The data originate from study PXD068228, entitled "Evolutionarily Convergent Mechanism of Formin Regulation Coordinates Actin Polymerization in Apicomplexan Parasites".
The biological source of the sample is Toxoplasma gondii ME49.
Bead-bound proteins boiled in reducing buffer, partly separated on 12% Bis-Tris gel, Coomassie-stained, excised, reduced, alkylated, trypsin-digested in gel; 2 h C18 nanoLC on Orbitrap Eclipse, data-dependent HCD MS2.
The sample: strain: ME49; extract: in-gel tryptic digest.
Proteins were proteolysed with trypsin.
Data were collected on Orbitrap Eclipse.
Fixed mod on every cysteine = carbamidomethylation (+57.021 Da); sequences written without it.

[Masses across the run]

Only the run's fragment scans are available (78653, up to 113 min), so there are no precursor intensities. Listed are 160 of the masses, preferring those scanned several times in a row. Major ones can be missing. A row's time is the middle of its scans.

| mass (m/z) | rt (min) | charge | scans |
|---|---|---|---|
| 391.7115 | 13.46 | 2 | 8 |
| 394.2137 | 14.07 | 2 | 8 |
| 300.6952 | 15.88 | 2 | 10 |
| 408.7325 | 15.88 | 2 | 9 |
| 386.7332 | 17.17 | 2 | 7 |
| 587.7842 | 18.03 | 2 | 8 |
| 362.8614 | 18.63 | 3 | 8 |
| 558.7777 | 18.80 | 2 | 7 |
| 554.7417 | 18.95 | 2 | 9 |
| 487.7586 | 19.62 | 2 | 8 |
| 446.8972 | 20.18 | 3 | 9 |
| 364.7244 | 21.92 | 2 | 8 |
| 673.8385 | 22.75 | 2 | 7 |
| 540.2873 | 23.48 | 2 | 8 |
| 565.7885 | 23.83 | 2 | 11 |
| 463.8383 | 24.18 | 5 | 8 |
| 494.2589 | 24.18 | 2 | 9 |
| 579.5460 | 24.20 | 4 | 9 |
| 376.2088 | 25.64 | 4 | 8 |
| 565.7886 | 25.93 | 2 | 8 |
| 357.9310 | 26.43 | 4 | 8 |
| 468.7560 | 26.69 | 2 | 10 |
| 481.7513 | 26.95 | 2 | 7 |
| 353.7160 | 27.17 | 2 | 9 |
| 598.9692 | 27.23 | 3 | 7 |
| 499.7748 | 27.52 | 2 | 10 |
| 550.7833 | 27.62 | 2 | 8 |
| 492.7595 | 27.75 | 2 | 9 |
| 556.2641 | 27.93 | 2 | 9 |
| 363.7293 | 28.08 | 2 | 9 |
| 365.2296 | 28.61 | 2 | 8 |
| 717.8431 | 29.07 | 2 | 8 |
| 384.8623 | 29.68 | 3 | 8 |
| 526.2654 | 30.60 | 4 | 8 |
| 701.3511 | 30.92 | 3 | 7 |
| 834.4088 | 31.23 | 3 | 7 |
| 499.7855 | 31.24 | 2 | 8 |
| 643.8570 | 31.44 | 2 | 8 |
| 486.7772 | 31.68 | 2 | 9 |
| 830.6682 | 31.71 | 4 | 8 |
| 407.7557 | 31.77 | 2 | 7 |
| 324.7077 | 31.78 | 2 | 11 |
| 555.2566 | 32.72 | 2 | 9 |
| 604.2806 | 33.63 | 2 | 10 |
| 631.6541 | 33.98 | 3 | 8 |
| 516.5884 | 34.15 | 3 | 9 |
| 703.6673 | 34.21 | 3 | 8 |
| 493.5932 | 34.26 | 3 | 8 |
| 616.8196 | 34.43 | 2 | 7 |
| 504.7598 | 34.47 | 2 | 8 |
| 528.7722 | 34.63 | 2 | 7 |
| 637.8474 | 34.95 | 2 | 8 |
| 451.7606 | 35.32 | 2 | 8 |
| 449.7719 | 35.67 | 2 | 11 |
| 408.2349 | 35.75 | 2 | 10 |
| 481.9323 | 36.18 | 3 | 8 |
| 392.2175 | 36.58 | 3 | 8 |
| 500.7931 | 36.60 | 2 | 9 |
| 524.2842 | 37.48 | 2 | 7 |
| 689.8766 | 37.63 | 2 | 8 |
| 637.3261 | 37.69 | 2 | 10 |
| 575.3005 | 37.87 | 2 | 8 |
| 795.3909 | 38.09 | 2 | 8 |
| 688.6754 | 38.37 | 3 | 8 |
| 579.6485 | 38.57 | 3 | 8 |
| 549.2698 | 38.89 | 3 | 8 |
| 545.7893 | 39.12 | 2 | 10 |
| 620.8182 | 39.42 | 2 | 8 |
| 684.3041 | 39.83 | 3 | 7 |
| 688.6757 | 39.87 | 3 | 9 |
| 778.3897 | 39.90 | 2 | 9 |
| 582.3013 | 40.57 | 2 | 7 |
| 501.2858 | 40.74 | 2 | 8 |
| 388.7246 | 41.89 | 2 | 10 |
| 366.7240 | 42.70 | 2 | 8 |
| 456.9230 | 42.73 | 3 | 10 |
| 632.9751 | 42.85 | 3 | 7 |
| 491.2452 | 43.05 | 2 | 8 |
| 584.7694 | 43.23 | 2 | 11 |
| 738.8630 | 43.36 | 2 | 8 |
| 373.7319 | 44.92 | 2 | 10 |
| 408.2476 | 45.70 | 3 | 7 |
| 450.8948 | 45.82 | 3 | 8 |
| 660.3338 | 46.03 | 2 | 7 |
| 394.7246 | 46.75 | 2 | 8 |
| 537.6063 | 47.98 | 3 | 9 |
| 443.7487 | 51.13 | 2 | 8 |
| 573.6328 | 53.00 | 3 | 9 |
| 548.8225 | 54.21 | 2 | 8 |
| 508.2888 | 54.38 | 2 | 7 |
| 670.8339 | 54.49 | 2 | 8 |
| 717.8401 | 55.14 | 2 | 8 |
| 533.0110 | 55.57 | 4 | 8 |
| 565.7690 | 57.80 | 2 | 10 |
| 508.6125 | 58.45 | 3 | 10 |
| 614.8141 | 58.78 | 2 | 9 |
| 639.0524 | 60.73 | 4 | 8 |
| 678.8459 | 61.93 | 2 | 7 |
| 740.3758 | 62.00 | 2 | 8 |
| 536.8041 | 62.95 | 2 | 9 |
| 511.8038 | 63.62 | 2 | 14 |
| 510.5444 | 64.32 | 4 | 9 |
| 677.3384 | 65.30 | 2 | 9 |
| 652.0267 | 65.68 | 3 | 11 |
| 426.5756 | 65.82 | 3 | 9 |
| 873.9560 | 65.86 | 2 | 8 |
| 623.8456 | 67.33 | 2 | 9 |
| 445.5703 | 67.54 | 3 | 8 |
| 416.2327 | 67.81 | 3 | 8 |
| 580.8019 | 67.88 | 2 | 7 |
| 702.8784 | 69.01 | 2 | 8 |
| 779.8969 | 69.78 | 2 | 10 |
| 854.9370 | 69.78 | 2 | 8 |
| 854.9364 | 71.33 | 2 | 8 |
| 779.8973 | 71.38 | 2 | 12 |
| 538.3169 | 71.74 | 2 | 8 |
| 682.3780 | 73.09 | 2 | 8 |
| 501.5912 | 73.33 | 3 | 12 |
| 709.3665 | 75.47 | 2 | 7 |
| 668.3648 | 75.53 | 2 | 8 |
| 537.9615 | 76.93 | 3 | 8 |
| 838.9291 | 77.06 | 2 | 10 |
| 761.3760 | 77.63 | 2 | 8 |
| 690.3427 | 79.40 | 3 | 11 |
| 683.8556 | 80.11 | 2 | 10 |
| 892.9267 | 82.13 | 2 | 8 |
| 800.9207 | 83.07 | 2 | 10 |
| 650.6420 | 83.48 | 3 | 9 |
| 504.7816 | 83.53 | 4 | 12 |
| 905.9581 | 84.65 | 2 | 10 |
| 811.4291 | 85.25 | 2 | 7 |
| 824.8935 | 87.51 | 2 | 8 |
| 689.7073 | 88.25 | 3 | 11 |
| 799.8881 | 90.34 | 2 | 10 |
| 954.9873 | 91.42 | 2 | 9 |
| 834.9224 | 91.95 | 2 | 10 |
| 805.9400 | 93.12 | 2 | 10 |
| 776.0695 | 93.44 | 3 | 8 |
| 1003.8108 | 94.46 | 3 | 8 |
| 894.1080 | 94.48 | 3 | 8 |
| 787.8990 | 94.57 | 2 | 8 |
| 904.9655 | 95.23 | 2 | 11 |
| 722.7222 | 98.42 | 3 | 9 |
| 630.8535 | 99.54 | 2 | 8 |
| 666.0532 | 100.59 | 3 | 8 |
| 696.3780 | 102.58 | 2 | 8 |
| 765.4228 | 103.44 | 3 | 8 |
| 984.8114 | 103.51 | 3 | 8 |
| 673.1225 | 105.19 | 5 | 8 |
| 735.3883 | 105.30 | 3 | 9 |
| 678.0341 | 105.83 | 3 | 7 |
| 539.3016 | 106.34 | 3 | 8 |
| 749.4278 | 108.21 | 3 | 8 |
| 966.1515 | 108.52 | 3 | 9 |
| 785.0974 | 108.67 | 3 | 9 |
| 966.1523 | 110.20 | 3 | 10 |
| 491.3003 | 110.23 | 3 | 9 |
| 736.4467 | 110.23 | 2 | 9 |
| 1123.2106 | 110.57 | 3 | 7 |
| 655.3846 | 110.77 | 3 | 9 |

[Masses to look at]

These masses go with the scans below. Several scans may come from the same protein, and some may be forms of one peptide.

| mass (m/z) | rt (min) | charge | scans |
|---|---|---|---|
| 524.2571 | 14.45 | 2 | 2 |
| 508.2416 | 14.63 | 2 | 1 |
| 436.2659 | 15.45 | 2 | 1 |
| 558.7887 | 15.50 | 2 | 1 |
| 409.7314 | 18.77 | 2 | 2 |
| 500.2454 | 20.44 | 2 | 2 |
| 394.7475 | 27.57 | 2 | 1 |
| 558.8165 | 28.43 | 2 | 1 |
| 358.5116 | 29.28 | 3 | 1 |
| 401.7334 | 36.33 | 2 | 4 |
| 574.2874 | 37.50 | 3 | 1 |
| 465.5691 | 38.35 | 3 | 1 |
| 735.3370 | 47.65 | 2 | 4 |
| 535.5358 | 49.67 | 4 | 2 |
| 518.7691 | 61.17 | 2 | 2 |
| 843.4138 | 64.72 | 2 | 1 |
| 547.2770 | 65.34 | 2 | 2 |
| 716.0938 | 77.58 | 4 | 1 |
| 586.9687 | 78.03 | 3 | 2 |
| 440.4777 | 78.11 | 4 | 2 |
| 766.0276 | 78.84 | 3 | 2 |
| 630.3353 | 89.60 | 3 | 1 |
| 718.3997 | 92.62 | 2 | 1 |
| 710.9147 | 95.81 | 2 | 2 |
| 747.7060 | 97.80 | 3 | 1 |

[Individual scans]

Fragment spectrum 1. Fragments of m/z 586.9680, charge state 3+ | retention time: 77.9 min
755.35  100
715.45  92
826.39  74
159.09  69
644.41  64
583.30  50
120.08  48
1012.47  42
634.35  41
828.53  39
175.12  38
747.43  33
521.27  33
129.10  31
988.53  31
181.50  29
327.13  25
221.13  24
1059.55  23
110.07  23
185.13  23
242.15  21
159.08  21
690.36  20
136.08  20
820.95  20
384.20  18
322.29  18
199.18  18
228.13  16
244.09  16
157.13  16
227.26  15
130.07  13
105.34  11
Labelled peaks: 175.12 -> y1, 583.30 -> y4, 755.35 -> y6, 826.39 -> y7, 1012.47 -> y8, 384.20 -> b3, 521.27 -> b4, 634.35 -> b5, 747.43 -> b6, 244.09 -> internal AGD, 110.07 -> immonium H, 120.08 -> immonium F, 159.09 -> immonium W
Suggested sequence: VFHHILWAGDFNFR
Posterior probability: 0.99
Also possible: nothing close
From: Endonuclease/exonuclease/phosphatase family protein (TGME49_293190, A0A125YFF2)

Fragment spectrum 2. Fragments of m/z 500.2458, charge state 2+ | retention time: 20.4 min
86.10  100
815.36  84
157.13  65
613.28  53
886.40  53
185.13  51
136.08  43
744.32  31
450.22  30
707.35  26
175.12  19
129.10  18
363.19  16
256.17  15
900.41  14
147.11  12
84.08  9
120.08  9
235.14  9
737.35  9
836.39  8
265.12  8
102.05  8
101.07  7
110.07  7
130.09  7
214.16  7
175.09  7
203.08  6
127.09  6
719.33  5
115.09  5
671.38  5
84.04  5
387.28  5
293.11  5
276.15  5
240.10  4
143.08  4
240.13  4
Labelled peaks: 147.11 -> y1, 276.15 -> y2, 363.19 -> y3, 450.22 -> y4, 613.28 -> y5, 744.32 -> y6, 815.36 -> y7, 886.40 -> y8, 185.13 -> b2, 256.17 -> b3, 129.10 -> y1-H2O, 130.09 -> y1-NH3, 157.13 -> a2, 115.09 -> internal AA-CO, 143.08 -> internal AA, 175.09 -> internal AM-CO, 203.08 -> internal AM, 84.04 -> immonium E-H2O, 84.08 -> immonium K-NH3, 86.10 -> immonium L/I, 102.05 -> immonium E, 136.08 -> immonium Y
Suggested sequence: LAAMYSSEK
Posterior probability: 0.99
Also possible: nothing close
From: Endonuclease/exonuclease/phosphatase family protein (TGME49_293190, A0A125YFF2)

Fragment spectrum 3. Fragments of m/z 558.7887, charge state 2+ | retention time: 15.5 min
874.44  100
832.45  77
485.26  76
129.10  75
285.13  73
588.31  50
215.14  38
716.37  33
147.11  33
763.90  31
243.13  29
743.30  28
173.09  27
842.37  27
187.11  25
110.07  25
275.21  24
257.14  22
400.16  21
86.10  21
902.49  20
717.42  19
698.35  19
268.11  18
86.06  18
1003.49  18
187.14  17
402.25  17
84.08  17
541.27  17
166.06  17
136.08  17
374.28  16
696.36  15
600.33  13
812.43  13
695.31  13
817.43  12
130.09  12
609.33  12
Labelled peaks: 402.25 -> y4, 588.31 -> y6, 716.37 -> y7, 817.43 -> y8, 874.44 -> y9, 1003.49 -> y10, 243.13 -> b2, 257.14 -> y5-H2O^2+, 698.35 -> y7-H2O, 215.14 -> a2, 86.10 -> immonium L/I
Suggested sequence: LEGTQGEVAGR
Posterior probability: 0.99
Also possible: nothing close
From: GPI inositol-deacylase (TGME49_310350, S8G3I4)

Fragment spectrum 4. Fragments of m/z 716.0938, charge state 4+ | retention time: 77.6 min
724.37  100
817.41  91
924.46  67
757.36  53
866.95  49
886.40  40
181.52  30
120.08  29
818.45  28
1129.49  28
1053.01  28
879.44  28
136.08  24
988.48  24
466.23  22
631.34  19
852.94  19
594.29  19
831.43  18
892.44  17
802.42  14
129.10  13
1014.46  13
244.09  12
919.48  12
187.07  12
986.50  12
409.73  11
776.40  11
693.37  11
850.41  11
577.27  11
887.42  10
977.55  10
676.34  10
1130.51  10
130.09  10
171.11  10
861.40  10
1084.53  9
Labelled peaks: 466.23 -> y4, 594.29 -> y5, 757.36 -> y6, 886.40 -> y7, 1014.46 -> y8, 1129.49 -> y9, 892.44 -> y22^3+, 187.07 -> b2, 879.44 -> b8, 724.37 -> b13^2+, 817.41 -> b14^2+, 866.95 -> b15^2+, 924.46 -> b16^2+, 988.48 -> b17^2+, 1053.01 -> b18^2+, 129.10 -> y1-H2O, 130.09 -> y1-NH3, 577.27 -> y5-NH3, 244.09 -> internal DQ, 136.08 -> immonium Y
Suggested sequence: ADNRPPLDLSRPDWVDQEYQSTMK
Posterior probability: 0.90
Also possible: nothing close
From: Endonuclease/exonuclease/phosphatase family protein (TGME49_293190, A0A125YFF2)

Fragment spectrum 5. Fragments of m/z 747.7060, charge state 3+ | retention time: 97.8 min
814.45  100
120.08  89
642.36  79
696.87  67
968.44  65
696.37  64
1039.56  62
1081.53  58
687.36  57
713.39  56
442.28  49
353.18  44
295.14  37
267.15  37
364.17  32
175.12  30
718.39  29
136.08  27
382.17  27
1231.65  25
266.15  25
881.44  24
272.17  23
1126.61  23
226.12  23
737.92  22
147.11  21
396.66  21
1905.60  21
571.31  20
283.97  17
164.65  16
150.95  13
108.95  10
Labelled peaks: 175.12 -> y1, 272.17 -> y2, 442.28 -> y4, 571.31 -> y5, 642.36 -> y6, 713.39 -> y7, 814.45 -> y8, 1039.56 -> y10, 696.37 -> y14^2+, 295.14 -> b2, 382.17 -> b3, 687.36 -> y14-H2O^2+, 364.17 -> b3-H2O, 267.15 -> a2, 226.12 -> internal PQ, 353.18 -> internal SPPA, 120.08 -> immonium F, 696.87 -> y14^2+ isotope
Suggested sequence: FFSFFSSPPASPQTAAEGLPR
Posterior probability: 0.99
Also possible: nothing close
From: GPI inositol-deacylase (TGME49_310350, S8G3I4)

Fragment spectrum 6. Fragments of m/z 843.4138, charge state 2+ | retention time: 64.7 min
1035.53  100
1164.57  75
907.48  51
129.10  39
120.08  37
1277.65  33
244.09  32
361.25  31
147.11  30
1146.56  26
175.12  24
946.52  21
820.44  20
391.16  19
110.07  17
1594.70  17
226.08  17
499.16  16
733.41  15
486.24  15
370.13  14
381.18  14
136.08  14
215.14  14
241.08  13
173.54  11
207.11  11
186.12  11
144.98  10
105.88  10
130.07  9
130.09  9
Labelled peaks: 147.11 -> y1, 361.25 -> y3, 733.41 -> y7, 820.44 -> y8, 907.48 -> y9, 1035.53 -> y11, 1164.57 -> y12, 1277.65 -> y13, 129.10 -> y1-H2O, 130.09 -> y1-NH3, 1146.56 -> y12-H2O, 244.09 -> b3-H2O, 391.16 -> b4-H2O, 215.14 -> internal TL, 120.08 -> immonium F
Suggested sequence: SSSFLEGASSSEGVTLK
Posterior probability: 0.99
Also possible: nothing close
From: GPI inositol-deacylase (TGME49_310350, S8G3I4)

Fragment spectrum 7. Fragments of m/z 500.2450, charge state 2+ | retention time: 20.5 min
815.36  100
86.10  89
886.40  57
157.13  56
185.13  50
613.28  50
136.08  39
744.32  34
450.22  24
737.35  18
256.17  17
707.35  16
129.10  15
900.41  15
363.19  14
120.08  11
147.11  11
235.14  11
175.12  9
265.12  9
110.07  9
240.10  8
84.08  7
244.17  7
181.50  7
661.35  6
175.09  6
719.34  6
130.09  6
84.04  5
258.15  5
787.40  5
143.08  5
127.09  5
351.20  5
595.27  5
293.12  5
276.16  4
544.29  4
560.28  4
The same precursor as scan 2 and at about the same time. Shared peaks include scan 2's y1, y2, y3, y4, y5, y6, y7 and y8.
Labelled peaks: 147.11 -> y1, 276.16 -> y2, 363.19 -> y3, 450.22 -> y4, 613.28 -> y5, 744.32 -> y6, 815.36 -> y7, 886.40 -> y8, 185.13 -> b2, 256.17 -> b3, 129.10 -> y1-H2O, 130.09 -> y1-NH3, 258.15 -> y2-H2O, 595.27 -> y5-H2O, 157.13 -> a2, 143.08 -> internal AA, 84.04 -> immonium E-H2O, 84.08 -> immonium K-NH3, 86.10 -> immonium L/I, 136.08 -> immonium Y
Suggested sequence: LAAMYSSEK
Posterior probability: 0.99
Also possible: nothing close
From: Endonuclease/exonuclease/phosphatase family protein (TGME49_293190, A0A125YFF2)

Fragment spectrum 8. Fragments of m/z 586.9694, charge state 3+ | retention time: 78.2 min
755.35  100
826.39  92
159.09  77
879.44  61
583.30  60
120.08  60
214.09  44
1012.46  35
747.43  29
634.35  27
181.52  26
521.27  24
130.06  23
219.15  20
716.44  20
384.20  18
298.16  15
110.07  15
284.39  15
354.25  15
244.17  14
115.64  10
The same precursor as scan 1 and at about the same time. Shared peaks include that scan's b3, b4, b5, b6, y4, y6, y7 and y8.
Labelled peaks: 583.30 -> y4, 755.35 -> y6, 826.39 -> y7, 1012.46 -> y8, 384.20 -> b3, 521.27 -> b4, 634.35 -> b5, 747.43 -> b6, 219.15 -> a2, 110.07 -> immonium H, 120.08 -> immonium F, 159.09 -> immonium W
Suggested sequence: VFHHILWAGDFNFR
Posterior probability: 0.99
Also possible: nothing close
From: Endonuclease/exonuclease/phosphatase family protein (TGME49_293190, A0A125YFF2)

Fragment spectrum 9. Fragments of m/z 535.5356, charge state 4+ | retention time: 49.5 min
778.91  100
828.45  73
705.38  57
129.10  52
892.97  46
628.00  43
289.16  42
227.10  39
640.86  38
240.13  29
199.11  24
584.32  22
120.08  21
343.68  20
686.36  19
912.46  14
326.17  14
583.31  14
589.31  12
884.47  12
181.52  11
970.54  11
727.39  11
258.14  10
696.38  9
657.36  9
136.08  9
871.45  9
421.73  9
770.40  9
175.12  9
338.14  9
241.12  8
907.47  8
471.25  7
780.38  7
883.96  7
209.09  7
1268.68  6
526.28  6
Labelled peaks: 175.12 -> y1, 289.16 -> y2, 589.31 -> y5, 686.36 -> y6, 343.68 -> y6^2+, 912.46 -> y8, 584.32 -> y10^2+, 640.86 -> y11^2+, 705.38 -> y12^2+, 778.91 -> y13^2+, 828.45 -> y14^2+, 892.97 -> y15^2+, 628.00 -> y16^3+, 471.25 -> y16^4+, 258.14 -> b2, 583.31 -> b5, 727.39 -> b12^2+, 696.38 -> y12-H2O^2+, 770.40 -> y13-NH3^2+, 883.96 -> y15-H2O^2+, 240.13 -> b2-H2O, 241.12 -> b2-NH3, 199.11 -> internal EP-CO, 209.09 -> internal EP-H2O, 227.10 -> internal EP, 326.17 -> internal PEV, 120.08 -> immonium F, 884.47 -> y15-H2O^2+ isotope
Suggested sequence: KEPEVFELVRPEPGKDNR
Posterior probability: 0.99
Also possible: nothing close
From: Endonuclease/exonuclease/phosphatase family protein (TGME49_293190, A0A125YFF2)

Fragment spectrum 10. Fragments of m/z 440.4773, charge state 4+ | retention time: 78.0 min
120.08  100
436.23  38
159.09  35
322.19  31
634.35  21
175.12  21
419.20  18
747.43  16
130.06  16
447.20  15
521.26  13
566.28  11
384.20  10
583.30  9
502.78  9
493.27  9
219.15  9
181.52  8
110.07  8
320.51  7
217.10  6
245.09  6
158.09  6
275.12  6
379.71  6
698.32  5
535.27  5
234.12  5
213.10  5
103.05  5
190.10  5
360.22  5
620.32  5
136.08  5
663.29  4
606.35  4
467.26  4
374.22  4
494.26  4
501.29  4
Same neutral mass as scan 1, at another charge and at about the same time. Shared peaks include that scan's b3, b4, b5, b6, y1 and y4.
Labelled peaks: 175.12 -> y1, 322.19 -> y2, 436.23 -> y3, 583.30 -> y4, 698.32 -> y5, 384.20 -> b3, 521.26 -> b4, 634.35 -> b5, 747.43 -> b6, 374.22 -> b6^2+, 467.26 -> b7^2+, 502.78 -> b8^2+, 158.09 -> y1-NH3, 419.20 -> y3-NH3, 566.28 -> y4-NH3, 219.15 -> a2, 493.27 -> a4, 606.35 -> a5, 275.12 -> internal HH, 110.07 -> immonium H, 120.08 -> immonium F, 159.09 -> immonium W
Suggested sequence: VFHHILWAGDFNFR
Posterior probability: 0.99
Also possible: nothing close
From: Endonuclease/exonuclease/phosphatase family protein (TGME49_293190, A0A125YFF2)

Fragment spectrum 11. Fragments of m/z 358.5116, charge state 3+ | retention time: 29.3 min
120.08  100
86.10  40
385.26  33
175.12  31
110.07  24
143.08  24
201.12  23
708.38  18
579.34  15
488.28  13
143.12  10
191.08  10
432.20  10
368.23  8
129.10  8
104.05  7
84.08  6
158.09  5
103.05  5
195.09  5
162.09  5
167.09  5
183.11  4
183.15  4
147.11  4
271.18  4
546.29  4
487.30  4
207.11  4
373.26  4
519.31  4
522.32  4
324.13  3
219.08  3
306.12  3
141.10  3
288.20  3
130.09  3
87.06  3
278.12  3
Labelled peaks: 175.12 -> y1, 288.20 -> y2, 385.26 -> y3, 522.32 -> y4, 579.34 -> y5, 708.38 -> y6, 158.09 -> y1-NH3, 271.18 -> y2-NH3, 368.23 -> y3-NH3, 207.11 -> a2, 167.09 -> internal GH-CO, 191.08 -> internal SM-CO, 195.09 -> internal GH, 219.08 -> internal SM, 306.12 -> internal EGH-H2O, 324.13 -> internal EGH, 86.10 -> immonium L/I, 104.05 -> immonium M, 110.07 -> immonium H, 120.08 -> immonium F
Suggested sequence: FSMEGHPLR
Posterior probability: 0.99
Also possible: nothing close
From: Endonuclease/exonuclease/phosphatase family protein (TGME49_293190, A0A125YFF2)

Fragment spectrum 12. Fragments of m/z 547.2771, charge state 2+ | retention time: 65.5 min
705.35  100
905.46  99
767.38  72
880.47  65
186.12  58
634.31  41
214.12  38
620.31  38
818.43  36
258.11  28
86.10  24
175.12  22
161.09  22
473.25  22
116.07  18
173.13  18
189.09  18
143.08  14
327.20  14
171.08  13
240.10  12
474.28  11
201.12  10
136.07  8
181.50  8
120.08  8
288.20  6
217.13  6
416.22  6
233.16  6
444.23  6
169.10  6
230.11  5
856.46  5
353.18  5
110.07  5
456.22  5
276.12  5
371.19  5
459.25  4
Labelled peaks: 175.12 -> y1, 288.20 -> y2, 474.28 -> y3, 634.31 -> y4, 705.35 -> y5, 353.18 -> y5^2+, 818.43 -> y6, 905.46 -> y7, 189.09 -> b2, 276.12 -> b3, 444.23 -> y7-H2O^2+, 171.08 -> b2-H2O, 258.11 -> b3-H2O, 371.19 -> b4-H2O, 161.09 -> a2, 173.13 -> internal SL-CO, 201.12 -> internal SL, 86.10 -> immonium L/I
Suggested sequence: STSLACWIR
Posterior probability: 0.99
Also possible: nothing close
From: Endonuclease/exonuclease/phosphatase family protein (TGME49_293190, A0A125YFF2)

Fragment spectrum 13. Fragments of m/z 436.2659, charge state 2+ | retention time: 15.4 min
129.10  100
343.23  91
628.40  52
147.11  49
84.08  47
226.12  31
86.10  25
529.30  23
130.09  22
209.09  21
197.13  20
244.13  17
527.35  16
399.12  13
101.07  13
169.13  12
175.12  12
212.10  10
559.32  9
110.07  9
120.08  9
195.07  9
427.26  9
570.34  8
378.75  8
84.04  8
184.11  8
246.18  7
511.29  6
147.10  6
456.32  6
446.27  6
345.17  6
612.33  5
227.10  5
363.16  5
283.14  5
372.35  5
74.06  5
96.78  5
Labelled peaks: 147.11 -> y1, 246.18 -> y2, 343.23 -> y3, 456.32 -> y4, 527.35 -> y5, 628.40 -> y6, 378.75 -> y7^2+, 244.13 -> b2, 345.17 -> b3, 529.30 -> b5, 129.10 -> y1-H2O, 130.09 -> y1-NH3, 226.12 -> b2-H2O, 227.10 -> b2-NH3, 511.29 -> b5-H2O, 427.26 -> precursor-H2O^2+, 169.13 -> internal PV-CO, 197.13 -> internal PV, 74.06 -> immonium T, 84.08 -> immonium K-NH3, 86.10 -> immonium L/I
Suggested sequence: DKTAIPVK
Posterior probability: 0.99
Also possible: nothing close
From: Endonuclease/exonuclease/phosphatase family protein (TGME49_293190, A0A125YFF2)

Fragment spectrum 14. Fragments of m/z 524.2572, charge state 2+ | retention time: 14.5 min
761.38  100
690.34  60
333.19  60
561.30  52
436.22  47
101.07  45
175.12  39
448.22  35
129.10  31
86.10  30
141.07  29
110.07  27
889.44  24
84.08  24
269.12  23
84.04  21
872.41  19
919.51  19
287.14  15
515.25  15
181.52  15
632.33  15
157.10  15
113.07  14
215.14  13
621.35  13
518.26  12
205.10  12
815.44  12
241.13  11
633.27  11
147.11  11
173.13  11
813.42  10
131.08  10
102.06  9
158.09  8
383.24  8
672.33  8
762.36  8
Labelled peaks: 175.12 -> y1, 333.19 -> y3, 448.22 -> y4, 561.30 -> y5, 690.34 -> y6, 761.38 -> y7, 889.44 -> y8, 287.14 -> b3, 158.09 -> y1-NH3, 672.33 -> y6-H2O, 872.41 -> y8-NH3, 436.22 -> y8-H2O^2+, 141.07 -> b2-H2O, 269.12 -> b3-H2O, 131.08 -> a2, 515.25 -> precursor-H2O^2+, 84.04 -> immonium E-H2O, 86.10 -> immonium L/I, 101.07 -> immonium Q, 102.06 -> immonium E
Suggested sequence: GTQAELDGTR
Posterior probability: 0.99
Also possible: nothing close
From: Endonuclease/exonuclease/phosphatase family protein (TGME49_293190, A0A125YFF2)

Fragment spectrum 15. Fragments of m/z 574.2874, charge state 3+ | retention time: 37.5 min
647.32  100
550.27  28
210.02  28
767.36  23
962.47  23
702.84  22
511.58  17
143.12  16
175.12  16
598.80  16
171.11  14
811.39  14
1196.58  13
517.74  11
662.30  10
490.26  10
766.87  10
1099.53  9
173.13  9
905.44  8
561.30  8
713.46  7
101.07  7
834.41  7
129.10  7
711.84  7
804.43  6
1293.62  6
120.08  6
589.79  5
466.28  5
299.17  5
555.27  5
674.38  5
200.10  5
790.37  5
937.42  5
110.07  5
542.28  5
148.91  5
Labelled peaks: 175.12 -> y1, 490.26 -> y4, 561.30 -> y5, 674.38 -> y6, 834.41 -> y7, 905.44 -> y8, 962.47 -> y9, 1099.53 -> y10, 550.27 -> y10^2+, 1196.58 -> y11, 598.80 -> y11^2+, 1293.62 -> y12, 647.32 -> y12^2+, 711.84 -> y13^2+, 811.39 -> y15^2+, 171.11 -> b2, 299.17 -> b3, 589.79 -> y11-H2O^2+, 702.84 -> y13-H2O^2+, 766.87 -> y14-H2O^2+, 767.36 -> y14-NH3^2+, 143.12 -> a2, 200.10 -> internal AQ, 101.07 -> immonium Q, 110.07 -> immonium H
Suggested sequence: VAQEPPHGACLALSDR
Posterior probability: 0.99
Also possible: nothing close
From: Endonuclease/exonuclease/phosphatase family protein (TGME49_293190, A0A125YFF2)

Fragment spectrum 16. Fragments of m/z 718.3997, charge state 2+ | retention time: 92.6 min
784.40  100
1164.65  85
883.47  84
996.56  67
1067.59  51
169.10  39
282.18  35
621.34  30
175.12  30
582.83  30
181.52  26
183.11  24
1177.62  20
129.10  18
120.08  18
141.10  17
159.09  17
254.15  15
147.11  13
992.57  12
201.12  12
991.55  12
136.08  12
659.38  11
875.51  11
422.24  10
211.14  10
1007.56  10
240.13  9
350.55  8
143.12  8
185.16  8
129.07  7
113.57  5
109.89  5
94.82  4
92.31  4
Labelled peaks: 175.12 -> y1, 621.34 -> y5, 784.40 -> y6, 883.47 -> y7, 996.56 -> y8, 1067.59 -> y9, 1164.65 -> y10, 582.83 -> y10^2+, 201.12 -> b2, 183.11 -> b2-H2O, 254.15 -> b3-H2O, 422.24 -> b5-H2O, 141.10 -> internal AP-CO, 169.10 -> internal AP, 240.13 -> internal APA, 282.18 -> internal PAL, 120.08 -> immonium F, 136.08 -> immonium Y
Suggested sequence: LSAPALVYFEAVR
Posterior probability: 0.99
Also possible: nothing close
From: GPI inositol-deacylase (TGME49_310350, S8G3I4)

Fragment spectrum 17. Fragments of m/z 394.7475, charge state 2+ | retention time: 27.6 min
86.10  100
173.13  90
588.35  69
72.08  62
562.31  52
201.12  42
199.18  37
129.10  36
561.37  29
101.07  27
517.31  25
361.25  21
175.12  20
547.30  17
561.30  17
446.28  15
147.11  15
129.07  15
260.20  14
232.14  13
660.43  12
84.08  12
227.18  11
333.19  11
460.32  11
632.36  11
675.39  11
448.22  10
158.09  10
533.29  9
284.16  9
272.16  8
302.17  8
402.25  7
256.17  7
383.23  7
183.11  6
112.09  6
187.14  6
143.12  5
Labelled peaks: 147.11 -> y1, 260.20 -> y2, 361.25 -> y3, 460.32 -> y4, 561.37 -> y5, 660.43 -> y6, 129.07 -> b2, 129.10 -> y1-H2O, 101.07 -> a2, 272.16 -> internal AVT, 284.16 -> internal TVT-H2O, 302.17 -> internal TVT, 72.08 -> immonium V, 84.08 -> immonium K-NH3, 86.10 -> immonium L/I
Suggested sequence: GAVTVTLK
Posterior probability: 0.99
Also possible: nothing close
From: Endonuclease/exonuclease/phosphatase family protein (TGME49_293190, A0A125YFF2)

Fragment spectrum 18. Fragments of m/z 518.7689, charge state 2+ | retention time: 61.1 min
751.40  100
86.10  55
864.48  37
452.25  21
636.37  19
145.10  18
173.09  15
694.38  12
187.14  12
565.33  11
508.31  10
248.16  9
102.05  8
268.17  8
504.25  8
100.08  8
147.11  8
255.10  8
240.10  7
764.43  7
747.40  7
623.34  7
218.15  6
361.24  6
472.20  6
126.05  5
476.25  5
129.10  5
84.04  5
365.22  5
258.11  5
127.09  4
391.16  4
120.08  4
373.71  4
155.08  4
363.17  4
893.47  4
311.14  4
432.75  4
Labelled peaks: 147.11 -> y1, 218.15 -> y2, 452.25 -> y4, 565.33 -> y5, 636.37 -> y6, 751.40 -> y7, 472.20 -> b5, 129.10 -> y1-H2O, 84.04 -> immonium E-H2O, 86.10 -> immonium L/I, 102.05 -> immonium E, 120.08 -> immonium F
Suggested sequence: VEGDALFSAK
Posterior probability: 0.98
Also possible: nothing close
From: Endonuclease/exonuclease/phosphatase family protein (TGME49_293190, A0A125YFF2)

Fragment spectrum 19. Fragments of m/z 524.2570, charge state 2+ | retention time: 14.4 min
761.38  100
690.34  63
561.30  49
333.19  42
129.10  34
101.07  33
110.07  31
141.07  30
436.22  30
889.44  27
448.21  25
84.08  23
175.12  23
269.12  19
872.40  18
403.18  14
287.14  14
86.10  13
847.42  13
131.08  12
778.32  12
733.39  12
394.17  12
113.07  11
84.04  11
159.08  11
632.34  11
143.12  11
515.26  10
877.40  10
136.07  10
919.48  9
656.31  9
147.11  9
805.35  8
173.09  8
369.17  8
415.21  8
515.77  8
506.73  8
The same precursor as scan 14 and at about the same time. Shared peaks include that scan's b3, y1, y3, y4, y5, y6, y7 and y8.
Labelled peaks: 175.12 -> y1, 333.19 -> y3, 448.21 -> y4, 561.30 -> y5, 690.34 -> y6, 761.38 -> y7, 889.44 -> y8, 159.08 -> b2, 287.14 -> b3, 872.40 -> y8-NH3, 436.22 -> y8-H2O^2+, 141.07 -> b2-H2O, 269.12 -> b3-H2O, 131.08 -> a2, 515.26 -> precursor-H2O^2+, 84.04 -> immonium E-H2O, 86.10 -> immonium L/I, 101.07 -> immonium Q
Suggested sequence: GTQAELDGTR
Posterior probability: 0.99
Also possible: nothing close
From: Endonuclease/exonuclease/phosphatase family protein (TGME49_293190, A0A125YFF2)

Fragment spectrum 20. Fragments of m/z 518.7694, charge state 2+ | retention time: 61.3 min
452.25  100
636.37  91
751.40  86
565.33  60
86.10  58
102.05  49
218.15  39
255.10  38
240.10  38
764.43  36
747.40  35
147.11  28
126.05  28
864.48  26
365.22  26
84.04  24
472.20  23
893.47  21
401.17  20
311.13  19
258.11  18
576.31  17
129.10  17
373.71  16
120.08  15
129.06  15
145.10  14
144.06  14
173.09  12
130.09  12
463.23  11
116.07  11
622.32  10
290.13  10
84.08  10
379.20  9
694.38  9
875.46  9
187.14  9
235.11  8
The same precursor as scan 18 and at about the same time. The peaks in common include scan 18's b5, y1, y2, y4, y5, y6 and y7.
Labelled peaks: 147.11 -> y1, 218.15 -> y2, 452.25 -> y4, 565.33 -> y5, 636.37 -> y6, 751.40 -> y7, 401.17 -> b4, 472.20 -> b5, 129.10 -> y1-H2O, 130.09 -> y1-NH3, 235.11 -> internal FS, 84.04 -> immonium E-H2O, 84.08 -> immonium K-NH3, 86.10 -> immonium L/I, 102.05 -> immonium E, 120.08 -> immonium F
Suggested sequence: VEGDALFSAK
Posterior probability: 0.98
Also possible: nothing close
From: Endonuclease/exonuclease/phosphatase family protein (TGME49_293190, A0A125YFF2)

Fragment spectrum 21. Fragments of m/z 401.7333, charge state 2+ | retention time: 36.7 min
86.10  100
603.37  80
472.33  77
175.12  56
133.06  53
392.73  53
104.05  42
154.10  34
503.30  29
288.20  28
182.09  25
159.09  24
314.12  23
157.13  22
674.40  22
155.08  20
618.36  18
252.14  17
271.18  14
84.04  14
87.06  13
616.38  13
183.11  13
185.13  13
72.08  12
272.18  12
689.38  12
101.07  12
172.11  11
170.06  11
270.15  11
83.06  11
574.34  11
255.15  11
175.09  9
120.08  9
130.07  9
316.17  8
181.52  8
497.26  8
Labelled peaks: 175.12 -> y1, 288.20 -> y2, 472.33 -> y4, 603.37 -> y5, 674.40 -> y6, 271.18 -> y2-NH3, 182.09 -> b2-H2O, 314.12 -> b3-NH3, 497.26 -> b5-H2O, 101.07 -> a1, 172.11 -> a2, 392.73 -> precursor-H2O^2+, 157.13 -> internal AL-CO, 185.13 -> internal AL, 84.04 -> immonium Q-NH3, 86.10 -> immonium L/I, 104.05 -> immonium M
Suggested sequence: QAMALLR
Posterior probability: 0.99
Also possible: nothing close
From: Endonuclease/exonuclease/phosphatase family protein (TGME49_293190, A0A125YFF2)

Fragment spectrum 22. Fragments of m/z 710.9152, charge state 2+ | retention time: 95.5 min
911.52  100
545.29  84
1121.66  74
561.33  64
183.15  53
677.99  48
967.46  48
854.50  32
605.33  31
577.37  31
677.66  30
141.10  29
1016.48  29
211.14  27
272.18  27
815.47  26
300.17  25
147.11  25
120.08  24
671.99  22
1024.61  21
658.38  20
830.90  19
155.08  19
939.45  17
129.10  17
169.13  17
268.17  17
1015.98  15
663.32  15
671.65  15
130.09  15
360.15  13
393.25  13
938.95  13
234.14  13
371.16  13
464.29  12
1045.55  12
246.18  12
Labelled peaks: 147.11 -> y1, 234.14 -> y2, 545.29 -> y5, 658.38 -> y6, 854.50 -> y8, 911.52 -> y9, 1024.61 -> y10, 1121.66 -> y11, 561.33 -> y11^2+, 300.17 -> b2, 129.10 -> y1-H2O, 130.09 -> y1-NH3, 272.18 -> a2, 155.08 -> internal GP, 183.15 -> internal PL-CO, 211.14 -> internal PL, 268.17 -> internal PLG, 464.29 -> internal PLGPV, 577.37 -> internal PLGPVI
Suggested sequence: LWPLGPVIPVDSK
Posterior probability: 0.99
Also possible: nothing close
From: Endonuclease/exonuclease/phosphatase family protein (TGME49_293190, A0A125YFF2)

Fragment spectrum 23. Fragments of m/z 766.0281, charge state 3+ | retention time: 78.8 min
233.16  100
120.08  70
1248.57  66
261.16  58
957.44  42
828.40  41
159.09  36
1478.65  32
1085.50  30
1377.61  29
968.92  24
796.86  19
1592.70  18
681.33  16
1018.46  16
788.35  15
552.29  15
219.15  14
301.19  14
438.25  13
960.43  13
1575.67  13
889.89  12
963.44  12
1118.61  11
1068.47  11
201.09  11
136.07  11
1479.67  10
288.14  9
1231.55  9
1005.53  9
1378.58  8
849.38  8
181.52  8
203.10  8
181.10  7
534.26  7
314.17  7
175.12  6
Labelled peaks: 301.19 -> y3, 438.25 -> y4, 552.29 -> y5, 681.33 -> y6, 828.40 -> y7, 957.44 -> y8, 1085.50 -> y9, 1248.57 -> y10, 1377.61 -> y11, 1478.65 -> y12, 1592.70 -> y13, 796.86 -> y13^2+, 889.89 -> y14^2+, 968.92 -> y16^2+, 1018.46 -> y17^2+, 261.16 -> b2, 1068.47 -> y9-NH3, 1231.55 -> y10-NH3, 1575.67 -> y13-NH3, 788.35 -> y13-NH3^2+, 960.43 -> y16-NH3^2+, 233.16 -> a2, 288.14 -> internal TW, 120.08 -> immonium F, 136.07 -> immonium Y, 159.09 -> immonium W
Suggested sequence: IFVGTWNTEYQEFENHGPK
Posterior probability: 0.99
Also possible: nothing close
From: Endonuclease/exonuclease/phosphatase family protein (TGME49_293190, A0A125YFF2)

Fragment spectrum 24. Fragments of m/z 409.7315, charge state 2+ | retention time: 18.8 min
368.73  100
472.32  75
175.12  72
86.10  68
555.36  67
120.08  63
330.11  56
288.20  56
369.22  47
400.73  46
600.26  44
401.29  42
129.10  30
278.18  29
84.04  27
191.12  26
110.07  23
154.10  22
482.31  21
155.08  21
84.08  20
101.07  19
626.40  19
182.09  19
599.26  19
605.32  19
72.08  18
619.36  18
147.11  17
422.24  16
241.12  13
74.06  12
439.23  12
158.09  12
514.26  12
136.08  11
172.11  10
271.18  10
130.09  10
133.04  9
Compared with scan 21, this peptide measures about 16.00 Da heavier. Recurring here: that scan's y1, y2 and y4. Moved by the same mass: that scan's y5 to 619.36.
Labelled peaks: 175.12 -> y1, 288.20 -> y2, 401.29 -> y3, 472.32 -> y4, 619.36 -> y5, 158.09 -> y1-NH3, 271.18 -> y2-NH3, 555.36 -> y5-CH4SO, 626.40 -> y6-CH4SO, 182.09 -> b2-H2O, 330.11 -> b3-NH3, 101.07 -> a1, 172.11 -> a2, 400.73 -> precursor-H2O^2+, 84.04 -> immonium Q-NH3, 86.10 -> immonium L/I
Suggested sequence: QAM[+15.9949]ALLR
Posterior probability: 0.99
Also possible: nothing close
From: Endonuclease/exonuclease/phosphatase family protein (TGME49_293190, A0A125YFF2)

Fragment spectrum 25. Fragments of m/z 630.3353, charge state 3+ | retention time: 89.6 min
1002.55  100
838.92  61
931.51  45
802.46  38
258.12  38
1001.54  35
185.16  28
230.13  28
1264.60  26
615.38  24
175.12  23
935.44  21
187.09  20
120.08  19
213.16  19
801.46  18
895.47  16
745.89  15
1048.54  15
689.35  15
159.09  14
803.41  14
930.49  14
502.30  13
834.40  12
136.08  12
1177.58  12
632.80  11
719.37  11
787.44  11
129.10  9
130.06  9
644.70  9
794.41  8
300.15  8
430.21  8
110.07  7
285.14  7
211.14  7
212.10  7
Labelled peaks: 175.12 -> y1, 719.37 -> y6, 834.40 -> y7, 935.44 -> y8, 1048.54 -> y9, 1177.58 -> y10, 1264.60 -> y11, 632.80 -> y11^2+, 689.35 -> y12^2+, 745.89 -> y13^2+, 803.41 -> y14^2+, 838.92 -> y15^2+, 895.47 -> y16^2+, 213.16 -> b2, 794.41 -> y14-H2O^2+, 185.16 -> a2, 300.15 -> internal LAD
Suggested sequence: VLADLLSELTDKEETGR
Posterior probability: 0.99
Also possible: nothing close
From: GPI inositol-deacylase (TGME49_310350, S8G3I4)
Likely interfering peptide: AWAEWIVIDR, charge 2, m/z 629.83; its peaks: 258.12 -> b2, 502.30 -> y4, 615.38 -> y5, 801.46 -> y6, 1001.54 -> y8

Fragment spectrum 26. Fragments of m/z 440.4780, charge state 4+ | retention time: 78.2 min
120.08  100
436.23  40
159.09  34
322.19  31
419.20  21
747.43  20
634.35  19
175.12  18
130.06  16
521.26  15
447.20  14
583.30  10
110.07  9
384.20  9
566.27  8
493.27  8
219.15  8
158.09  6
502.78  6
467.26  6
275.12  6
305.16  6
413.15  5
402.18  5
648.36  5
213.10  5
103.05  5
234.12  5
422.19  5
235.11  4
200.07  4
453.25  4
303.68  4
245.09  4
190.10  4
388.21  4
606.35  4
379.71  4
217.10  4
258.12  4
The same neutral mass as scan 1, at another charge and at about the same time. Recurring here: scan 1's b3, b4, b5, b6, y1 and y4.
Labelled peaks: 175.12 -> y1, 322.19 -> y2, 436.23 -> y3, 583.30 -> y4, 384.20 -> b3, 521.26 -> b4, 634.35 -> b5, 747.43 -> b6, 467.26 -> b7^2+, 502.78 -> b8^2+, 158.09 -> y1-NH3, 305.16 -> y2-NH3, 419.20 -> y3-NH3, 566.27 -> y4-NH3, 219.15 -> a2, 493.27 -> a4, 606.35 -> a5, 258.12 -> internal WA, 275.12 -> internal HH, 388.21 -> internal HHI, 422.19 -> internal FHH, 110.07 -> immonium H, 120.08 -> immonium F, 159.09 -> immonium W
Suggested sequence: VFHHILWAGDFNFR
Posterior probability: 0.99
Also possible: nothing close
From: Endonuclease/exonuclease/phosphatase family protein (TGME49_293190, A0A125YFF2)

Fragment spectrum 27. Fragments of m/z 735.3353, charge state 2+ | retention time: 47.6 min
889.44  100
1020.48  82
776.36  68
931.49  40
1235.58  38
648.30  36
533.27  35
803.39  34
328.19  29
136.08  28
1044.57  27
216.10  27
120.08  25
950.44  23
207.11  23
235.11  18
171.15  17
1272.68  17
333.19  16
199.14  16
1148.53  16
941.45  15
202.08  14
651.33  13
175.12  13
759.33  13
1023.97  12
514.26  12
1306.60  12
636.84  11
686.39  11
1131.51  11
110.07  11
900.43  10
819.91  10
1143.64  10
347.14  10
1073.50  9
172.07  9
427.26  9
Labelled peaks: 175.12 -> y1, 333.19 -> y3, 533.27 -> y5, 648.30 -> y6, 776.36 -> y7, 889.44 -> y8, 1020.48 -> y9, 1148.53 -> y10, 1235.58 -> y11, 1306.60 -> y12, 235.11 -> b2, 759.33 -> y7-NH3, 1131.51 -> y10-NH3, 207.11 -> a2, 216.10 -> internal SQ, 347.14 -> internal SQM, 136.08 -> immonium Y
Suggested sequence: YASQMLQDAESAR
Posterior probability: 0.99
Also possible: nothing close
From: Endonuclease/exonuclease/phosphatase family protein (TGME49_293190, A0A125YFF2)
Likely interfering peptide: VVEVLKEEIQER, charge 2, m/z 735.91; its peaks: 199.14 -> b2, 328.19 -> b3, 427.26 -> b4, 803.39 -> y6, 931.49 -> y7, 1044.57 -> y8, 1143.64 -> y9, 1272.68 -> y10

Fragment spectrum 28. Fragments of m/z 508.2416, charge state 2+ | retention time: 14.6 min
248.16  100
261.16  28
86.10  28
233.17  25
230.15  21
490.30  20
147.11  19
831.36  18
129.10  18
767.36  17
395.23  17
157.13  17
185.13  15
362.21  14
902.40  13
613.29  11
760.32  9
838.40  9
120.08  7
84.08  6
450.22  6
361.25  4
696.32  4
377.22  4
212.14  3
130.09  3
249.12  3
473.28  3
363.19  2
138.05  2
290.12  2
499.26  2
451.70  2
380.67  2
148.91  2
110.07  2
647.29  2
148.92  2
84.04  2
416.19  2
Against scan 2, the neutral mass is about 15.99 Da heavier. The peaks in common include that scan's b2, y1, y3, y4 and y5. Moved by the same mass: that scan's y6 to 760.32, y7 to 831.36, y8 to 902.40.
Labelled peaks: 147.11 -> y1, 363.19 -> y3, 450.22 -> y4, 613.29 -> y5, 760.32 -> y6, 380.67 -> y6^2+, 831.36 -> y7, 416.19 -> y7^2+, 902.40 -> y8, 451.70 -> y8^2+, 185.13 -> b2, 129.10 -> y1-H2O, 130.09 -> y1-NH3, 696.32 -> y6-CH4SO, 767.36 -> y7-CH4SO, 838.40 -> y8-CH4SO, 157.13 -> a2, 290.12 -> internal AAM[+15.9949], 84.04 -> immonium E-H2O, 84.08 -> immonium K-NH3, 86.10 -> immonium L/I
Suggested sequence: LAAM[+15.9949]YSSEK
Posterior probability: 0.99
Also possible: nothing close
From: Endonuclease/exonuclease/phosphatase family protein (TGME49_293190, A0A125YFF2)

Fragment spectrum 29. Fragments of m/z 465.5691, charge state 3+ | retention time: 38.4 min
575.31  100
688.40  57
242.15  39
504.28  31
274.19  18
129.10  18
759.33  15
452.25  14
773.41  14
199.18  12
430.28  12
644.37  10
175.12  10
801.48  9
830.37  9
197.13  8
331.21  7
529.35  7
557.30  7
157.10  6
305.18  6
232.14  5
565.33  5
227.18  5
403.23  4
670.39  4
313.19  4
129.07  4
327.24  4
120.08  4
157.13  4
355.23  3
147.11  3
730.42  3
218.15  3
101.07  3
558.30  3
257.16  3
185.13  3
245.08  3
Compared with scan 20, this peptide measures about 358.16 Da heavier. Recurring here: scan 20's y1, y2, y4 and y5. Moved by the same mass: scan 20's b4 to 759.33 (b7 here), b5 to 830.37 (b8 here).
Labelled peaks: 147.11 -> y1, 218.15 -> y2, 305.18 -> y3, 452.25 -> y4, 565.33 -> y5, 759.33 -> b7, 830.37 -> b8, 129.10 -> y1-H2O, 120.08 -> immonium F
Suggested sequence: SDRVEGDALFSAK
Posterior probability: 0.90
Also possible: nothing close
From: Endonuclease/exonuclease/phosphatase family protein (TGME49_293190, A0A125YFF2)
Likely interfering peptide: GALLATEVR, charge 2, m/z 465.27; its peaks: 129.07 -> b2, 175.12 -> y1, 242.15 -> b3, 274.19 -> y2, 355.23 -> b4, 403.23 -> y3, 504.28 -> y4, 575.31 -> y5, 688.40 -> y6, 801.48 -> y7

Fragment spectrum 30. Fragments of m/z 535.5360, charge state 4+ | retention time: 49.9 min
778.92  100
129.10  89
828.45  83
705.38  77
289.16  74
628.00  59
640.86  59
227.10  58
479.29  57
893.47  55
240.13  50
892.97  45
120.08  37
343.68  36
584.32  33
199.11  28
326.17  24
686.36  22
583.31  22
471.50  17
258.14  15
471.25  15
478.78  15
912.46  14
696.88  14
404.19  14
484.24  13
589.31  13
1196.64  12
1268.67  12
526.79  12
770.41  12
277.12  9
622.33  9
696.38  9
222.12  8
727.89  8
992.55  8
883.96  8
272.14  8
Same precursor as scan 9 and at about the same time. Shared peaks include that scan's y10^2+, y11^2+, y12^2+, y13^2+, y14^2+, y15^2+, y16^3+ and y16^4+.
Labelled peaks: 289.16 -> y2, 404.19 -> y3, 589.31 -> y5, 686.36 -> y6, 343.68 -> y6^2+, 912.46 -> y8, 584.32 -> y10^2+, 640.86 -> y11^2+, 705.38 -> y12^2+, 778.92 -> y13^2+, 828.45 -> y14^2+, 892.97 -> y15^2+, 628.00 -> y16^3+, 471.25 -> y16^4+, 258.14 -> b2, 484.24 -> b4, 583.31 -> b5, 272.14 -> y2-NH3, 696.38 -> y12-H2O^2+, 770.41 -> y13-NH3^2+, 883.96 -> y15-H2O^2+, 240.13 -> b2-H2O, 199.11 -> internal EP-CO, 227.10 -> internal EP, 277.12 -> internal FE, 326.17 -> internal PEV, 120.08 -> immonium F, 471.50 -> y16^4+ isotope, 696.88 -> y12-H2O^2+ isotope, 893.47 -> y15^2+ isotope
Suggested sequence: KEPEVFELVRPEPGKDNR
Posterior probability: 0.99
Also possible: nothing close
From: Endonuclease/exonuclease/phosphatase family protein (TGME49_293190, A0A125YFF2)

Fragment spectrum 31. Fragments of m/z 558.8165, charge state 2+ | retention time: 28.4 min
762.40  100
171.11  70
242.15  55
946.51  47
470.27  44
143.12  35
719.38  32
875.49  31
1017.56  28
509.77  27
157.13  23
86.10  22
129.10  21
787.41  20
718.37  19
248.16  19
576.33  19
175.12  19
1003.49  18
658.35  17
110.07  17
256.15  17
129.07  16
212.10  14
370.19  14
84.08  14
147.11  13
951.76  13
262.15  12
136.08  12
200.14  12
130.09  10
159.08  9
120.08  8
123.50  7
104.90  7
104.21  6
Labelled peaks: 147.11 -> y1, 248.16 -> y2, 576.33 -> y5, 762.40 -> y7, 875.49 -> y8, 946.51 -> y9, 1017.56 -> y10, 171.11 -> b2, 242.15 -> b3, 129.10 -> y1-H2O, 130.09 -> y1-NH3, 143.12 -> a2, 84.08 -> immonium K-NH3, 86.10 -> immonium L/I
Suggested sequence: VAALGEVQTTK
Posterior probability: 0.99
Also possible: nothing close
From: GPI inositol-deacylase (TGME49_310350, S8G3I4)

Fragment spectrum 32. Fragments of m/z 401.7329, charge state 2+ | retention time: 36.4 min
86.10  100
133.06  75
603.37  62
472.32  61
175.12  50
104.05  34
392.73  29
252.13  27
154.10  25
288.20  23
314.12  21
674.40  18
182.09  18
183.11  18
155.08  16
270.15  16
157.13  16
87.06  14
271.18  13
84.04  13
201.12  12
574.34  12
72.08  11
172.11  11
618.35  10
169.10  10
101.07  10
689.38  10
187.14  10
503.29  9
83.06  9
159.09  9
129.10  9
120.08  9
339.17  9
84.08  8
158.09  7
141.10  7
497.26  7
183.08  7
Same precursor as scan 21 and at about the same time. Recurring here: that scan's y1, y2, y4, y5 and y6.
Labelled peaks: 175.12 -> y1, 288.20 -> y2, 472.32 -> y4, 603.37 -> y5, 674.40 -> y6, 158.09 -> y1-NH3, 271.18 -> y2-NH3, 182.09 -> b2-H2O, 183.08 -> b2-NH3, 314.12 -> b3-NH3, 497.26 -> b5-H2O, 101.07 -> a1, 172.11 -> a2, 392.73 -> precursor-H2O^2+, 84.04 -> immonium Q-NH3, 86.10 -> immonium L/I, 104.05 -> immonium M
Suggested sequence: QAMALLR
Posterior probability: 0.99
Also possible: nothing close
From: Endonuclease/exonuclease/phosphatase family protein (TGME49_293190, A0A125YFF2)

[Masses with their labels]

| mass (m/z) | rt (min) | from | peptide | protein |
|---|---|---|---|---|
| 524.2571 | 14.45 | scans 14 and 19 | GTQAELDGTR | Endonuclease/exonuclease/phosphatase family protein (A0A125YFF2) |
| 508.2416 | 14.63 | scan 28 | LAAM[+15.9949]YSSEK | Endonuclease/exonuclease/phosphatase family protein (A0A125YFF2) |
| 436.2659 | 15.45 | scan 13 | DKTAIPVK | Endonuclease/exonuclease/phosphatase family protein (A0A125YFF2) |
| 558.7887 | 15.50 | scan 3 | LEGTQGEVAGR | GPI inositol-deacylase (S8G3I4) |
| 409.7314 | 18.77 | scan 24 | QAM[+15.9949]ALLR | Endonuclease/exonuclease/phosphatase family protein (A0A125YFF2) |
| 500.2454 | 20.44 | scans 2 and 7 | LAAMYSSEK | Endonuclease/exonuclease/phosphatase family protein (A0A125YFF2) |
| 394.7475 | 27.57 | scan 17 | GAVTVTLK | Endonuclease/exonuclease/phosphatase family protein (A0A125YFF2) |
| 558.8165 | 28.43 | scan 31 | VAALGEVQTTK | GPI inositol-deacylase (S8G3I4) |
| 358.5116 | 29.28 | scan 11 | FSMEGHPLR | Endonuclease/exonuclease/phosphatase family protein (A0A125YFF2) |
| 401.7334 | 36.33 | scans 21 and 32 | QAMALLR | Endonuclease/exonuclease/phosphatase family protein (A0A125YFF2) |
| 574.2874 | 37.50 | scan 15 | VAQEPPHGACLALSDR | Endonuclease/exonuclease/phosphatase family protein (A0A125YFF2) |
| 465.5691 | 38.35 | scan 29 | SDRVEGDALFSAK | Endonuclease/exonuclease/phosphatase family protein (A0A125YFF2) |
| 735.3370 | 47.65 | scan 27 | YASQMLQDAESAR | Endonuclease/exonuclease/phosphatase family protein (A0A125YFF2) |
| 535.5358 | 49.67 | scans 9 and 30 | KEPEVFELVRPEPGKDNR | Endonuclease/exonuclease/phosphatase family protein (A0A125YFF2) |
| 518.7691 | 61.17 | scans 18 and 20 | VEGDALFSAK | Endonuclease/exonuclease/phosphatase family protein (A0A125YFF2) |
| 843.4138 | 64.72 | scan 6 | SSSFLEGASSSEGVTLK | GPI inositol-deacylase (S8G3I4) |
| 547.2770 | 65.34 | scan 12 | STSLACWIR | Endonuclease/exonuclease/phosphatase family protein (A0A125YFF2) |
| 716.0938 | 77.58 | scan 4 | ADNRPPLDLSRPDWVDQEYQSTMK | Endonuclease/exonuclease/phosphatase family protein (A0A125YFF2) |
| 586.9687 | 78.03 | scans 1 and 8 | VFHHILWAGDFNFR | Endonuclease/exonuclease/phosphatase family protein (A0A125YFF2) |
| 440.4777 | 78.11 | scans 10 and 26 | VFHHILWAGDFNFR | Endonuclease/exonuclease/phosphatase family protein (A0A125YFF2) |
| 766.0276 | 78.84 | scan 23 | IFVGTWNTEYQEFENHGPK | Endonuclease/exonuclease/phosphatase family protein (A0A125YFF2) |
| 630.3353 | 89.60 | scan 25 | VLADLLSELTDKEETGR | GPI inositol-deacylase (S8G3I4) |
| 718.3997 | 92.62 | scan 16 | LSAPALVYFEAVR | GPI inositol-deacylase (S8G3I4) |
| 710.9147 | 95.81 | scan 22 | LWPLGPVIPVDSK | Endonuclease/exonuclease/phosphatase family protein (A0A125YFF2) |
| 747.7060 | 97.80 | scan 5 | FFSFFSSPPASPQTAAEGLPR | GPI inositol-deacylase (S8G3I4) |

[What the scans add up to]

- Scans 1, 2, 4, 7, 8, 9, 10, 11, 12, 13, 14, 15, 17, 18, 19, 20, 21, 22, 23, 24, 26, 27, 28, 29, 30 and 32: 16 peptides of Endonuclease/exonuclease/phosphatase family protein (TGME49_293190, A0A125YFF2). These scans cover residues 61-86, 147-159, 169-226, 320-328, 389-397, 401-413, 425-432, 463-471, 478-491, 498-504 and 544-567 of its 682 residues.
- Scans 3, 5, 6, 16, 25 and 31: 6 peptides of GPI inositol-deacylase (TGME49_310350, S8G3I4). These scans cover residues 393-413, 1334-1344, 1891-1903, 2546-2562, 2673-2683 and 2732-2748 of its 2784 residues.